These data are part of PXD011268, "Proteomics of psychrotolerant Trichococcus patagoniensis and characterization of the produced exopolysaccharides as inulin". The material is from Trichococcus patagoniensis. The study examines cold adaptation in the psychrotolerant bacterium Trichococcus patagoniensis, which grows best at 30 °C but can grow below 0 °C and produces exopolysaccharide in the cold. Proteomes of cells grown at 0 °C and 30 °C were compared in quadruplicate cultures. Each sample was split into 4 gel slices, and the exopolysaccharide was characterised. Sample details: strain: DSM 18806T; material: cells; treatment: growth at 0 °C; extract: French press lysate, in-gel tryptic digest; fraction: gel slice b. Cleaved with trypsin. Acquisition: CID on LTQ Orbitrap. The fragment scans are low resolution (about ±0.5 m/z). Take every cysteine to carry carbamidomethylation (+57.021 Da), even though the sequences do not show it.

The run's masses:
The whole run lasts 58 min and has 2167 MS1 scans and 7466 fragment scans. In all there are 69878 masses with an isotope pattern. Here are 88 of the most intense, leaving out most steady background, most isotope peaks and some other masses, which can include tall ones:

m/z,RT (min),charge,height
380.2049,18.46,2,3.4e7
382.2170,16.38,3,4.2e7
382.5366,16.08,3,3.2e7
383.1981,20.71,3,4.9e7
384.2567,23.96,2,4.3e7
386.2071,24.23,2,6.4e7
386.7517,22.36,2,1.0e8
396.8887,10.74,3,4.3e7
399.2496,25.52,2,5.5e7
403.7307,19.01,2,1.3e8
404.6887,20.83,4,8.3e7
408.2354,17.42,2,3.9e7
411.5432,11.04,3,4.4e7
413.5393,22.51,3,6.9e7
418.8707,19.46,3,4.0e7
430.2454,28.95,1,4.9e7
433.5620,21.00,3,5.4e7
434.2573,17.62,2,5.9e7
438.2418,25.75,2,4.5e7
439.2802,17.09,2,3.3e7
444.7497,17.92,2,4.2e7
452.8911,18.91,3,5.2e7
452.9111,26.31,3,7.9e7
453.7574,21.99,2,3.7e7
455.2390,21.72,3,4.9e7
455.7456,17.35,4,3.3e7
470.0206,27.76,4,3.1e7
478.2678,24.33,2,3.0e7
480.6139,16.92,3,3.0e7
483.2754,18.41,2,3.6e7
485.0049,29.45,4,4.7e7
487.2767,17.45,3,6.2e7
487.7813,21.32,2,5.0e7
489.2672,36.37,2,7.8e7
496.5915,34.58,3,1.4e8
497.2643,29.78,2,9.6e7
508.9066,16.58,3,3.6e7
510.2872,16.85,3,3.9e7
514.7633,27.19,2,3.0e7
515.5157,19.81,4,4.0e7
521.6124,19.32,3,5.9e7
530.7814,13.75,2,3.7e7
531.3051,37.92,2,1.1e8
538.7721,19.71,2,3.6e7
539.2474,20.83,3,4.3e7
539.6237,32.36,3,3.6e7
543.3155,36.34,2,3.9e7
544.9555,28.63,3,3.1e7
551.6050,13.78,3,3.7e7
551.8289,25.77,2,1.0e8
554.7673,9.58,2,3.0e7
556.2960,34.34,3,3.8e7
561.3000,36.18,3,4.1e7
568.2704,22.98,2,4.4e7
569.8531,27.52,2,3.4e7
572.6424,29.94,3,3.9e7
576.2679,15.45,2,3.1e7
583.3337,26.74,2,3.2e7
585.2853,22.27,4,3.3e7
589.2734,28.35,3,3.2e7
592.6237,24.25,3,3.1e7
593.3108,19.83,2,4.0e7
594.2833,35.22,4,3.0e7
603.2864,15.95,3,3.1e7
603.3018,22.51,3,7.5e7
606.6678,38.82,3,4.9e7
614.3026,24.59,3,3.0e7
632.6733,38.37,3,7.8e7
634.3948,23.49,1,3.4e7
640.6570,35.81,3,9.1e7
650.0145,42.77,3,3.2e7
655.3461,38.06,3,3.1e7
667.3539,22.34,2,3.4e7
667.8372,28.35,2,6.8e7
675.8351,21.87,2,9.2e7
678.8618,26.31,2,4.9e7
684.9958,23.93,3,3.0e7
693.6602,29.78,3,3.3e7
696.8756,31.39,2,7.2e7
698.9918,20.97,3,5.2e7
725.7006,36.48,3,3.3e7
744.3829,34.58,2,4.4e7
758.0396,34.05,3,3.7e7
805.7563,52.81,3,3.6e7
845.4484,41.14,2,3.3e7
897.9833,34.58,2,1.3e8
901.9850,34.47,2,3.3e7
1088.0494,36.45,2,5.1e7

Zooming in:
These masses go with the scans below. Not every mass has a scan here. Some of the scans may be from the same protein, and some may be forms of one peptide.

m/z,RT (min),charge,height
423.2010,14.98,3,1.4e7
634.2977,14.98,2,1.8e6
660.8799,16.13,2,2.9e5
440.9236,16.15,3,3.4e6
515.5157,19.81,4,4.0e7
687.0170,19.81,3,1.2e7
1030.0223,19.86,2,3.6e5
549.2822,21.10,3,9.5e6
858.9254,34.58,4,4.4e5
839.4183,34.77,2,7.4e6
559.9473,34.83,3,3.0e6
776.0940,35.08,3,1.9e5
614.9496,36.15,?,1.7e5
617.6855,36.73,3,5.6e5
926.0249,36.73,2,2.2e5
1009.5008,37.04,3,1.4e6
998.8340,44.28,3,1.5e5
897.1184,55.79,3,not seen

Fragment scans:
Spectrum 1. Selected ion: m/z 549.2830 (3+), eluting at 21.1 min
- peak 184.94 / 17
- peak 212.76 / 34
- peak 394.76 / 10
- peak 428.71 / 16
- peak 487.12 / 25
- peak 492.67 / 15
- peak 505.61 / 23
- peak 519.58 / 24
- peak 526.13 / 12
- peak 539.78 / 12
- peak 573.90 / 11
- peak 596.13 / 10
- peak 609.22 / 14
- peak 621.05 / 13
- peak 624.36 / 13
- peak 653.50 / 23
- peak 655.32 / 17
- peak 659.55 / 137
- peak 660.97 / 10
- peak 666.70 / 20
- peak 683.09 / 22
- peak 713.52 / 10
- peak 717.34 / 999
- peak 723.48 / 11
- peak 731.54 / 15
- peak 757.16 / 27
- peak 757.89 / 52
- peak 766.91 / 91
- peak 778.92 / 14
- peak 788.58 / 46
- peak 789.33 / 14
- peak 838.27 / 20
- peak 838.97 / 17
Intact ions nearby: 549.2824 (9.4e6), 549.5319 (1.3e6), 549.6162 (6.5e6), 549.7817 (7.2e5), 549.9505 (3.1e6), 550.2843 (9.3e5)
Annotated peaks:
- 487.12: y8++
- 666.70: y11++ +DED
- 717.34: y12++ +T
- 766.91: y13++ +V
- 757.89: y13-H2O++
Peptide: IVTDEDVENNLKEK (0.90)

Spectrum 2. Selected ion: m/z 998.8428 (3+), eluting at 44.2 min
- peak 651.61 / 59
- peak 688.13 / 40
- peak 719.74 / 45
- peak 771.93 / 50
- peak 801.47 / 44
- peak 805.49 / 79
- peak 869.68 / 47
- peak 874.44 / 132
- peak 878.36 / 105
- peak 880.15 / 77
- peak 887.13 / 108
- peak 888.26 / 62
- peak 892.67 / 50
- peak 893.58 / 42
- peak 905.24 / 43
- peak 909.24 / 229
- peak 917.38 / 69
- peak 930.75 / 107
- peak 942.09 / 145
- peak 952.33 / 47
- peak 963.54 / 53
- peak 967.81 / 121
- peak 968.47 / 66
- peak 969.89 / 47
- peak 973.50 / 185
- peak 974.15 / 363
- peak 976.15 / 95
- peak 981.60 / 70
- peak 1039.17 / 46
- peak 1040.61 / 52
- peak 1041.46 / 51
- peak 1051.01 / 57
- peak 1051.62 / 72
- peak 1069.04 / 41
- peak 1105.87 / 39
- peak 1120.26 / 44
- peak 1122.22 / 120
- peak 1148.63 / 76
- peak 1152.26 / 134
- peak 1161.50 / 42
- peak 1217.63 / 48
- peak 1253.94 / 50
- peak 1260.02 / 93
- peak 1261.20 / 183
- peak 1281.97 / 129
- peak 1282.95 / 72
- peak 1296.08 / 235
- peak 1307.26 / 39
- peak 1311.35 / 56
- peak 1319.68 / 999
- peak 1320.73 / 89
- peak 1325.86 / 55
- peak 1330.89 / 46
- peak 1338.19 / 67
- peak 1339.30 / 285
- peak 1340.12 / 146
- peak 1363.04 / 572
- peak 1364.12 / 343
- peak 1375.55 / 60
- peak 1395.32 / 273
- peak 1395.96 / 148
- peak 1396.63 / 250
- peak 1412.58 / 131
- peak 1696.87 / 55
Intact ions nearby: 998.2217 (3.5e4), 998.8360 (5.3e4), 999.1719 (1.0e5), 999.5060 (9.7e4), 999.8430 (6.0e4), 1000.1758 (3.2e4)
Annotated peaks:
- 805.49: y8+
- 976.15: y18++
- 1319.68: y24++
- 1363.04: y25++ +S
- 909.24: y25+++
- 1412.58: y26++ +V
- 942.09: y26+++
- 1039.17: b19++
- 1152.26: b21++ +II
- 1260.02: b23++ +TD
- 1339.30: b25++ +SA
- 1395.96: b26++ +I
- 974.15: b27+++ +E
Peptide: GLVSPDM(+15.99)LTNDIQMKKAMSIITDSAIEG (0.45) or GLVSPDMLTNDIQM(+15.99)KKAMSIITDSAIEG (0.35) or GLVSPDMLTNDIQMKKAM(+15.99)SIITDSAIEG (0.05)
The doubt is over which residue is modified.

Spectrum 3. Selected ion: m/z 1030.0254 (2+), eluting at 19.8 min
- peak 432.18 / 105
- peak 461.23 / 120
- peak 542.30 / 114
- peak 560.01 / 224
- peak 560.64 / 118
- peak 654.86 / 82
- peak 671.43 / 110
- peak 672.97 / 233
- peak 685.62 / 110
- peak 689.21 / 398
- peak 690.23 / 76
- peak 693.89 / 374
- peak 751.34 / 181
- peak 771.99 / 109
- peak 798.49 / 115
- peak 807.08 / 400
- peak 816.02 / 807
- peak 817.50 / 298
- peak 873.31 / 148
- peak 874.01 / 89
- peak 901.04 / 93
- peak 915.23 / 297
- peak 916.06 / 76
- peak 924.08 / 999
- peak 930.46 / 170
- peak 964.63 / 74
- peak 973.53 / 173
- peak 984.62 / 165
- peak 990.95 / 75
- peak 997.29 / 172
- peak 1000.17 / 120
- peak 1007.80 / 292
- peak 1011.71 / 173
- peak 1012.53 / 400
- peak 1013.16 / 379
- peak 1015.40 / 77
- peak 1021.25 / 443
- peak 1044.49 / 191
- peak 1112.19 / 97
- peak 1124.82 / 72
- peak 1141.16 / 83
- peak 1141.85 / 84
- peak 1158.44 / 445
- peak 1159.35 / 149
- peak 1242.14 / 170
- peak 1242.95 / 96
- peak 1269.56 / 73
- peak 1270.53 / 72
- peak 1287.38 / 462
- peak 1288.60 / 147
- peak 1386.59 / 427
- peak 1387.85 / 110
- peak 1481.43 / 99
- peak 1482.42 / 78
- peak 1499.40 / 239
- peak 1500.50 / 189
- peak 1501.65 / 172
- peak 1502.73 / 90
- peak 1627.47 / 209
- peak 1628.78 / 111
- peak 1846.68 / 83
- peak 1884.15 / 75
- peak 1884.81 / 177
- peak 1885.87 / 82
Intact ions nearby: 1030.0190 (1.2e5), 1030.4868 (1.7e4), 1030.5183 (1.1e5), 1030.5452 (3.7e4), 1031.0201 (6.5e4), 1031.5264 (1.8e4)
Relative to scan 1, the neutral mass is about 413.21 Da heavier. Shifted by that mass, divided by the ion's charge: scan 1's y8++ to 693.89 (y11++ here), y12++ to 924.08 (y15++ here), y13++ to 973.53 (y16++ here).
Annotated peaks:
- 432.18: y3+ +QER
- 560.01: y4+ +K
- 689.21: y5+ +E
- 817.50: y6+ +K
- 930.46: y7+ +L
- 1044.49: y8+ +N
- 1158.44: y9+ +N
- 1287.38: y10+ +E
- 1386.59: y11+ +V
- 693.89: y11++
- 751.34: y12++ +D
- 816.02: y13++ +E
- 1846.68: y15+ +TD
- 924.08: y15++
- 973.53: y16++ +V
- 672.97: b6+
- 771.99: b7+ +V
- 901.04: b8+ +E
- 1015.40: b9+ +N
- 1499.40: b13+
- 1627.47: b14+ +K
- 1884.81: b16+ +QE
- 1269.56: y10-H2O+
- 997.29: b9-H2O+
- 1112.19: b10-NH3+
- 1481.43: b13-H2O+
- 873.31: y14++ or a8+
- 1021.25: prec-H2O++
- 690.23: y5+ isotope
- 1159.35: y9+ isotope
- 1500.50: b13+ isotope
- 1885.87: b16+ isotope
Peptide: IVTDEDVENNLKEKQER (0.99)

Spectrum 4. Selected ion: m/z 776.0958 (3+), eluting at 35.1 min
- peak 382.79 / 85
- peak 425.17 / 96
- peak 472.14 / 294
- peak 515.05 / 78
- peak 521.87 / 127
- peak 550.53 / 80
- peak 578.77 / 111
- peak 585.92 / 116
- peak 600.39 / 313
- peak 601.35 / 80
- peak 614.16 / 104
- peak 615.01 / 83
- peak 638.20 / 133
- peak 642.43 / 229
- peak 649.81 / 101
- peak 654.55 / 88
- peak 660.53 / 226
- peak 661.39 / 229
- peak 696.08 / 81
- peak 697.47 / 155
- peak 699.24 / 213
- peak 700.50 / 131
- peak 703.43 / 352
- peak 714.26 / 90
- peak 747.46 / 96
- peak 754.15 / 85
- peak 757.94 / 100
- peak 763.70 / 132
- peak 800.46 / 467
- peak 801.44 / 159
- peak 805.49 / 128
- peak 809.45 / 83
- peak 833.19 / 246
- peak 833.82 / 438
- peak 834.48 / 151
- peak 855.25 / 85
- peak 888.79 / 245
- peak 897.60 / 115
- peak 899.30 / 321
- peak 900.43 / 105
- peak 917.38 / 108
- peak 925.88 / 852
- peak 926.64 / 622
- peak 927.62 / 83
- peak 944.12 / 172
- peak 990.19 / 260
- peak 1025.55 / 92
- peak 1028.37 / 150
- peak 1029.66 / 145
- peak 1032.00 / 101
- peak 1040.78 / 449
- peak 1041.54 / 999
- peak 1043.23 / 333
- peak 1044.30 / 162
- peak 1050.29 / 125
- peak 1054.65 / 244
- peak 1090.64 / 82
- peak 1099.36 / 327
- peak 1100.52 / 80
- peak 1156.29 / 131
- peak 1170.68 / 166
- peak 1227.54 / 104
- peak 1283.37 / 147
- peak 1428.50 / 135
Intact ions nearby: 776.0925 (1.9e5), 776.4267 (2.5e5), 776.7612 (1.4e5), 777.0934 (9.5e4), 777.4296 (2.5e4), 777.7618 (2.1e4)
Annotated peaks:
- 472.14: y4+
- 600.39: y5+ +K
- 699.24: y6+ +V
- 800.46: y7+ +T
- 899.30: y8+ +V
- 1028.37: y9+ +E
- 1099.36: y10+ +A
- 1170.68: y11+ +A
- 585.92: y11++
- 642.43: y12++ +I
- 833.82: y15++ +PWV
- 897.60: y16++ +Q
- 925.88: y17++ +G
- 990.19: y18++ +K
- 660.53: y18+++
- 1054.65: y19++ +E
- 703.43: y19+++
- 944.12: b8+
- 1043.23: b9+ +V
- 1156.29: b10+ +I
- 578.77: b10++
- 1227.54: b11+ +A
- 614.16: b11++
- 649.81: b12++ +A
- 714.26: b13++ +E
- 763.70: b14++ +V
- 1040.78: b19++
- 1090.64: b20++ +V
- 515.05: b5-H2O+
- 805.49: b15-H2O++
- 1032.00: b19-H2O++
- 601.35: y5+ isotope
- 801.44: y7+ isotope
- 900.43: y8+ isotope
- 1044.30: b9+ isotope
- 1100.52: y10+ isotope
Peptide: SMEKGQPWVIAAEVTVKPEVK (0.99)

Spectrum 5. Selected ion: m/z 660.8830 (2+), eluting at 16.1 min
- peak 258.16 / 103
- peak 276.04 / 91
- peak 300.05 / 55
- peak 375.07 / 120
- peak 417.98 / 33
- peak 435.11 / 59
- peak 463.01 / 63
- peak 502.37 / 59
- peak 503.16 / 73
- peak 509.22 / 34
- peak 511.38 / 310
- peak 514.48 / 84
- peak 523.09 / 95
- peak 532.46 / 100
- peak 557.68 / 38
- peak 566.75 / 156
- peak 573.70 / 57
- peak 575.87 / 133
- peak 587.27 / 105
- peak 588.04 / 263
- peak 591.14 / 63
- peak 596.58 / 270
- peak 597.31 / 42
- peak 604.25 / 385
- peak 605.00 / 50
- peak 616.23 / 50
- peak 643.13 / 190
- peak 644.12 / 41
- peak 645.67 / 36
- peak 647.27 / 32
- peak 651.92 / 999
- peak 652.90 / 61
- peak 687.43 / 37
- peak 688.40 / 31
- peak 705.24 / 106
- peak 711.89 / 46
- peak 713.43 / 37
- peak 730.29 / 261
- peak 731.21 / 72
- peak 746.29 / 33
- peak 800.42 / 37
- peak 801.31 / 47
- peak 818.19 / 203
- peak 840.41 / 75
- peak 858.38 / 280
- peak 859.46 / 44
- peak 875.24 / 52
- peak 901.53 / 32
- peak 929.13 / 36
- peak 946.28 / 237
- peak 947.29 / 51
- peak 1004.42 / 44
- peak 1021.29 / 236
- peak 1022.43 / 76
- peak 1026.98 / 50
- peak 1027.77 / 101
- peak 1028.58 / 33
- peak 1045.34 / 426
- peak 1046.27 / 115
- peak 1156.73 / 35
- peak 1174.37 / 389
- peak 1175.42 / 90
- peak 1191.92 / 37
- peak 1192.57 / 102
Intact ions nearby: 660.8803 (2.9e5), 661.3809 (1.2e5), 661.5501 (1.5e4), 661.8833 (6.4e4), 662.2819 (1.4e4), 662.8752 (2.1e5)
Annotated peaks:
- 276.04: y2+ +EK
- 375.07: y3+ +V
- 503.16: y4+ +K
- 616.23: y5+ +L
- 730.29: y6+ +N
- 858.38: y7+ +K
- 1021.29: y8+ +Y
- 511.38: y8++
- 575.87: y9++ +E
- 604.25: y10++ +G
- 300.05: b3+ +LGE
- 463.01: b4+ +Y
- 591.14: b5+ +K
- 705.24: b6+ +N
- 818.19: b7+ +L
- 946.28: b8+ +K
- 1045.34: b9+ +V
- 523.09: b9++
- 1174.37: b10+ +E
- 840.41: y7-H2O+
- 1004.42: y8-NH3+
- 566.75: y9-H2O++
- 801.31: b7-NH3+
- 435.11: a4+
- 651.92: prec-H2O++
- 731.21: y6+ isotope
- 859.46: y7+ isotope
- 947.29: b8+ isotope
- 1022.43: y8+ isotope
- 1046.27: b9+ isotope
- 1175.42: b10+ isotope
Peptide: LGEYKNLKVEK (0.99)

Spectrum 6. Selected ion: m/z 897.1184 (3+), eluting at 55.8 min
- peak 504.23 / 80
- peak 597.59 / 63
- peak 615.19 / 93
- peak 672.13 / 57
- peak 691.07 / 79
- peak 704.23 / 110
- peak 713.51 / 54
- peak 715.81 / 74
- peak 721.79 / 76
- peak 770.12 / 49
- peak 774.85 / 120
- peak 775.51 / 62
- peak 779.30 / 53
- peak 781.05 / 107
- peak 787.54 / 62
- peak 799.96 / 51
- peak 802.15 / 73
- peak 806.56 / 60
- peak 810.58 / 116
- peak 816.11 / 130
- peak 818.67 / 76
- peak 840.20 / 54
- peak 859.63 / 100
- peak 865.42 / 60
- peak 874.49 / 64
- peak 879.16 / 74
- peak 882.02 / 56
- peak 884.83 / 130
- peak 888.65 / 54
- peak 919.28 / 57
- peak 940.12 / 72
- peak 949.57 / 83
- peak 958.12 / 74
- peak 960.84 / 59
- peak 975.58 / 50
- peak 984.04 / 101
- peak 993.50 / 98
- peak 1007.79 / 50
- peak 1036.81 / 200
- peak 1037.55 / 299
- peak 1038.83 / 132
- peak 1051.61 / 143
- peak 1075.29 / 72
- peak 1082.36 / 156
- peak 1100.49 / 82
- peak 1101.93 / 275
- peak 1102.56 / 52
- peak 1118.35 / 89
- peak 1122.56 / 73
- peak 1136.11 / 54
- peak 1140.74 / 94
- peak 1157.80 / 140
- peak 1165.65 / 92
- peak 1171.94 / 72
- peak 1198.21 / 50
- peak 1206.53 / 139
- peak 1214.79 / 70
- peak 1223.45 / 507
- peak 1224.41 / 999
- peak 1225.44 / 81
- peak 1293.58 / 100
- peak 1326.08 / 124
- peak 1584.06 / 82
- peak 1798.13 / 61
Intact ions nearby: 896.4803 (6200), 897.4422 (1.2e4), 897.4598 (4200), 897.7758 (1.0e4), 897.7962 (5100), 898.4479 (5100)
Annotated peaks:
- 504.23: y4+
- 704.23: y6+ +SL
- 775.51: y7+ +A
- 874.49: y8+ +V
- 1140.74: y20++
- 1224.41: y22++ +PA
- 1100.49: b10+
- 615.19: b11++ +K
- 721.79: b13++ +DV
- 779.30: b14++ +D
- 958.12: b17++ +EEV
- 993.50: b18++ +A
- 1036.81: b19++ +S
- 865.42: b8-NH3+
- 1206.53: b22-H2O++
Peptide: QLPALDDEFAKDVDEEVASLDELK (0.99)

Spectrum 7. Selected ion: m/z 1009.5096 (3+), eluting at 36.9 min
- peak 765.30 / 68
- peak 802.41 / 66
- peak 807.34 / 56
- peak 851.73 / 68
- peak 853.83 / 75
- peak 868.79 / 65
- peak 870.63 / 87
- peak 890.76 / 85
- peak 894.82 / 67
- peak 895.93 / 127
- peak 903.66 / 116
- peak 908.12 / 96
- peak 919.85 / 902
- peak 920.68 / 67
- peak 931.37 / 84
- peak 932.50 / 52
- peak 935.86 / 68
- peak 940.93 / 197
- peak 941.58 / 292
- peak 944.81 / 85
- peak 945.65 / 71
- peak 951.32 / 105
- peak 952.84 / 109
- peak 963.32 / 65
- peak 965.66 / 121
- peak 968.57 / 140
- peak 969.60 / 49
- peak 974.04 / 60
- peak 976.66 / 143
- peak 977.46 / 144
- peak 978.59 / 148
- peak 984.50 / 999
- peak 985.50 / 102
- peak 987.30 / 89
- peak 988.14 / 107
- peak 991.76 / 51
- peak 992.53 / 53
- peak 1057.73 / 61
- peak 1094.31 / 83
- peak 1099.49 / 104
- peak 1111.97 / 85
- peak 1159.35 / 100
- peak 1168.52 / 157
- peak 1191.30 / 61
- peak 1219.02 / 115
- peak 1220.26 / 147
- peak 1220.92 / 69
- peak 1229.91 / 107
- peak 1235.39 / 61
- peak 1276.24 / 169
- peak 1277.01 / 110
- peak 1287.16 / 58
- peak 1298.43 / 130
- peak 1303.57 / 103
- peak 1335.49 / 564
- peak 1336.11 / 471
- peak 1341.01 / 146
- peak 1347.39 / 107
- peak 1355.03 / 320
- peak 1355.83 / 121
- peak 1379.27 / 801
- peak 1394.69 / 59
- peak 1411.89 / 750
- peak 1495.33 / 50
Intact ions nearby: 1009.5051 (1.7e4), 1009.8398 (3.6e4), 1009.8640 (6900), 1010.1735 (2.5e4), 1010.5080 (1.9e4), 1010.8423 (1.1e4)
Annotated peaks:
- 1168.52: y11+
- 1099.49: y20++
- 1229.91: y22++ +M(+15.99)L
- 1287.16: y23++ +D
- 1335.49: y24++ +P
- 1379.27: y25++ +S
- 919.85: y25+++
- 1111.97: b20++
- 1219.02: b22++ +IT
- 1276.24: b23++ +D
- 1355.03: b25++ +SA
- 1411.89: b26++ +I
- 1159.35: b11+ or b21-H2O++
Peptide: GLVSPDM(+15.99)LTNDIQMKKAM(+31.99)SIITDSAIEG (0.65) or GLVSPDM(+15.99)LTNDIQM(+31.99)KKAMSIITDSAIEG (0.10) or GLVSPDMLTNDIQM(+15.99)KKAM(+31.99)SIITDSAIEG (0.05)
The doubt is over which residue is modified.

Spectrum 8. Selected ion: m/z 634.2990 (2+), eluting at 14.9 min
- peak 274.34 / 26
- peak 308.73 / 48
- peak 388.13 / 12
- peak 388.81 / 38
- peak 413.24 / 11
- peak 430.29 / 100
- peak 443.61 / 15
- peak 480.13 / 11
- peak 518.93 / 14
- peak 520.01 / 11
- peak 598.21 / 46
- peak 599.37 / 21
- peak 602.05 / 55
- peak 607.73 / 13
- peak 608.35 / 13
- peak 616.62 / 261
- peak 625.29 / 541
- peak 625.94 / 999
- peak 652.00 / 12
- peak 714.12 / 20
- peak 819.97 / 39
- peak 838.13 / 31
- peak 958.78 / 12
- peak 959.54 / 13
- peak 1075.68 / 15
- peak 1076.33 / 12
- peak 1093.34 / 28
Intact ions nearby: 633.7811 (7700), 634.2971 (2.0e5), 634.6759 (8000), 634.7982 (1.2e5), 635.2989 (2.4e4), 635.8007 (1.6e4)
Annotated peaks:
- 430.29: y3+ +RVR
- 616.62: y5+ +AD
- 308.73: y5++
- 838.13: b7+
- 1093.34: b9+ +RV
- 598.21: y5-H2O+
- 625.29: prec-H2O++
Peptide: QYNMDADRVR (0.90)

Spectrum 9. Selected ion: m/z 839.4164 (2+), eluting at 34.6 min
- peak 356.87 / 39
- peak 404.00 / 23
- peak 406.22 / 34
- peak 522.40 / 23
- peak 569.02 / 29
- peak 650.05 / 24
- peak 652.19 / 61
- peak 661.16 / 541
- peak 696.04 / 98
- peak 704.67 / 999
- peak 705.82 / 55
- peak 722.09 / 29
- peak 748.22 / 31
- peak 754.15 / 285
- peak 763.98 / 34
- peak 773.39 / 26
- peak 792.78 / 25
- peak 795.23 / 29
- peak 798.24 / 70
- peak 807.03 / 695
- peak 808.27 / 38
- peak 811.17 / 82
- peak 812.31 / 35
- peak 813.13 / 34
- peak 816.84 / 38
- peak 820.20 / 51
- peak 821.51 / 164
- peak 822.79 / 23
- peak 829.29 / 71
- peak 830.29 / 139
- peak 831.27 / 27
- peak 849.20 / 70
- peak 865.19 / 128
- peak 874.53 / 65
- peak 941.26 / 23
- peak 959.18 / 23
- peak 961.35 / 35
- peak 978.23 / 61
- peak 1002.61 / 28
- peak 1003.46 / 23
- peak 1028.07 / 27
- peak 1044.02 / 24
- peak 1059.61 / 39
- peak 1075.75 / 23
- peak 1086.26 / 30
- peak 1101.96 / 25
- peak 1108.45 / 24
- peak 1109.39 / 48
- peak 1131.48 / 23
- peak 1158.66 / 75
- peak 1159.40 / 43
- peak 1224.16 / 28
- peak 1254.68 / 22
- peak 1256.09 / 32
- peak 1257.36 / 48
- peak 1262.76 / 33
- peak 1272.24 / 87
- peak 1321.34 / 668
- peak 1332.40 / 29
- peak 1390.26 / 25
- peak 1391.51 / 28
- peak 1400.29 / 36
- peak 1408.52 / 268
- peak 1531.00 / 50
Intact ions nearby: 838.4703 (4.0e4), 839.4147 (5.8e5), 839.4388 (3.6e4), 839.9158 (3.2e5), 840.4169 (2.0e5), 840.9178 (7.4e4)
Annotated peaks:
- 406.22: y3+ +QMK
- 748.22: y6+ +NDI
- 849.20: y7+ +T
- 1109.39: y9+ +M(+15.99)L
- 1321.34: y11+ +PD
- 661.16: y11++
- 1408.52: y12+ +S
- 704.67: y12++
- 754.15: y13++ +V
- 569.02: b6+
- 829.29: b8+ +M(+15.99)L
- 1159.40: b11+ +TND
- 1391.51: y12-NH3+
- 696.04: y12-H2O++ or y12-NH3++
- 811.17: y14++ or b8-H2O+
- 830.29: prec-H2O++
Peptide: GLVSPDM(+15.99)LTNDIQMK (0.99)

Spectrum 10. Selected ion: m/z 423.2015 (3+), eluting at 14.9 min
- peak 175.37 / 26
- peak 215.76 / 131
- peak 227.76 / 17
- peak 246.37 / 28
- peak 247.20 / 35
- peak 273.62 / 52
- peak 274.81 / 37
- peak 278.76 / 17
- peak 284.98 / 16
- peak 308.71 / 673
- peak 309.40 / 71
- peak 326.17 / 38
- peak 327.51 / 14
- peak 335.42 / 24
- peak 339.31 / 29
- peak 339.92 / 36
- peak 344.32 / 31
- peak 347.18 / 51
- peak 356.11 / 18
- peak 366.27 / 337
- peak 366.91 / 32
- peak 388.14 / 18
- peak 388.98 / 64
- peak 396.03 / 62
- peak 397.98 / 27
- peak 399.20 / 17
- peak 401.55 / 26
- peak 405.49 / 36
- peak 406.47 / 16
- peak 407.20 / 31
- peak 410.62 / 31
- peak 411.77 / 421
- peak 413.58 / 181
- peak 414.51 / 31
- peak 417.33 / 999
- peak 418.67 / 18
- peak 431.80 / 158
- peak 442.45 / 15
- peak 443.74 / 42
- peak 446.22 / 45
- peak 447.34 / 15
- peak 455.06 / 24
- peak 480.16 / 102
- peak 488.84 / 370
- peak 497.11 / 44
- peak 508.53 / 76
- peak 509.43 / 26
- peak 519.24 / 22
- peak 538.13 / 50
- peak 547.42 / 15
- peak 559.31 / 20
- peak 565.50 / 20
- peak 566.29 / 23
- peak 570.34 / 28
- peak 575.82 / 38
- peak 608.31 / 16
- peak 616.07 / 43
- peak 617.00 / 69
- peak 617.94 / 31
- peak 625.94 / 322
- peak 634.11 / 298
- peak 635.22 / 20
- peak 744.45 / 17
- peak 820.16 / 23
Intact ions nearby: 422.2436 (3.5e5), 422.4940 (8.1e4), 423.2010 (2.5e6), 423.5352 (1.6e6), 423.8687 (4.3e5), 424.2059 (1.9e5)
Annotated peaks:
- 215.76: y3++ +RVR
- 308.71: y5++ +AD
- 366.27: y6++ +D
- 431.80: y7++ +M
- 488.84: y8++ +N
- 570.34: y9++ +Y
- 519.24: b4-H2O+
- 634.11: b5-H2O+
- 480.16: y8-H2O++ or y8-NH3++
- 417.33: prec-H2O+++
Peptide: QYNMDADRVR (0.99)

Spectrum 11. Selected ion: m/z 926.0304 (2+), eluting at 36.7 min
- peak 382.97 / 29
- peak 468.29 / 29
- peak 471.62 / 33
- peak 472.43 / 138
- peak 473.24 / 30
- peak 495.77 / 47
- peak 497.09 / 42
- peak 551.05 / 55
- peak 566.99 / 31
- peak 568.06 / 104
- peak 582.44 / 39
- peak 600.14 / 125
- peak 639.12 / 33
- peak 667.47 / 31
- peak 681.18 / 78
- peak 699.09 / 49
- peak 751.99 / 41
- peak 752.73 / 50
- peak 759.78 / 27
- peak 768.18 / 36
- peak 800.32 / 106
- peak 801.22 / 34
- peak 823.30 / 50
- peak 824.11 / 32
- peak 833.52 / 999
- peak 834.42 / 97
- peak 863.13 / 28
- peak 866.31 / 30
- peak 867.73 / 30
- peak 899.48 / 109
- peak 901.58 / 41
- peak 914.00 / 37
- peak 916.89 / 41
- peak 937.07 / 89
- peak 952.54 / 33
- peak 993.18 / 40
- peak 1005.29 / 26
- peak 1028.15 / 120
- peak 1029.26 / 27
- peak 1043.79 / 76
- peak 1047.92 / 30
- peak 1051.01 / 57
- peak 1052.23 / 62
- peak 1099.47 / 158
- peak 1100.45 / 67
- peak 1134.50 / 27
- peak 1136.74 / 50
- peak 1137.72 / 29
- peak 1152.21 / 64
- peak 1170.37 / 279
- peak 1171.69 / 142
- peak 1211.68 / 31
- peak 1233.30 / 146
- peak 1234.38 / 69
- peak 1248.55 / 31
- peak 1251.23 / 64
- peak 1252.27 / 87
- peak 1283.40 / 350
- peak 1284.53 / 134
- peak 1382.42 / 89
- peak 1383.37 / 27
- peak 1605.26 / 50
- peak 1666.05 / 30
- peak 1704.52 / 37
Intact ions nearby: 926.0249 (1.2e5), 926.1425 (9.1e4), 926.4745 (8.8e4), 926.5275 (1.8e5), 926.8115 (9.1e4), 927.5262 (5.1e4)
Against scan 4, the neutral mass is about 475.22 Da lighter. Shared peaks include scan 4's y5+, y6+, y7+, y8+, y9+, y10+, y11+ and y15++. Shifted by that mass: scan 4's b9+ to 568.06 (b5+ here), b11+ to 751.99 (b7+ here).
Annotated peaks:
- 600.14: y5+
- 699.09: y6+ +V
- 800.32: y7+ +T
- 899.48: y8+ +V
- 1028.15: y9+ +E
- 1099.47: y10+ +A
- 1170.37: y11+ +A
- 1283.40: y12+ +I
- 1382.42: y13+ +V
- 833.52: y15++ +PW
- 568.06: b5+
- 751.99: b7+ +IA
- 823.30: b8+ +A
- 1704.52: b16+
- 551.05: b5-NH3+
- 1134.50: b11-H2O+
- 1233.30: b12-H2O+
- 916.89: prec-H2O++
- 801.22: y7+ isotope
- 824.11: b8+ isotope
- 1029.26: y9+ isotope
- 1100.45: y10+ isotope
- 1284.53: y12+ isotope
- 1383.37: y13+ isotope
Peptide: GQPWVIAAEVTVKPEVK (0.99)

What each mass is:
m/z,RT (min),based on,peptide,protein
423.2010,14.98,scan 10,QYNMDADRVR,tig
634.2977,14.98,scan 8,QYNMDADRVR,tig
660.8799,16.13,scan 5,LGEYKNLKVEK,tig
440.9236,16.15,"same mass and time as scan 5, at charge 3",LGEYKNLKVEK,tig
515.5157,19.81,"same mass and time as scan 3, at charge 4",IVTDEDVENNLKEKQER,tig
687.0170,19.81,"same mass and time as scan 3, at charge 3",IVTDEDVENNLKEKQER,tig
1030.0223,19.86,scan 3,IVTDEDVENNLKEKQER,tig
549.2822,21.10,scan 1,IVTDEDVENNLKEK,tig
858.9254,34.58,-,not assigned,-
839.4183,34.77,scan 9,GLVSPDM(+15.99)LTNDIQMK,tig
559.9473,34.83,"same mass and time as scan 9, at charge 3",GLVSPDM(+15.99)LTNDIQMK,tig
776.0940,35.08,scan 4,SMEKGQPWVIAAEVTVKPEVK,tig
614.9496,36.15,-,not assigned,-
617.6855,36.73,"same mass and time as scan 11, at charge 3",GQPWVIAAEVTVKPEVK,tig
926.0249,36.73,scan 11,GQPWVIAAEVTVKPEVK,tig
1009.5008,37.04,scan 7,GLVSPDM(+15.99)LTNDIQMKKAM(+31.99)SIITDSAIEG (site uncertain),tig
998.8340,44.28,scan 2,GLVSPDM(+15.99)LTNDIQMKKAMSIITDSAIEG (site uncertain),tig
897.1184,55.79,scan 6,QLPALDDEFAKDVDEEVASLDELK,tig

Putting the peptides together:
- Scans 1, 2, 3, 4, 5, 6, 7, 8, 9, 10 and 11: 9 peptides of Trigger factor (tig, A0A2T5ILQ5). These scans cover residues 97-128, 132-148, 245-268 and 389-426 of its 426 residues.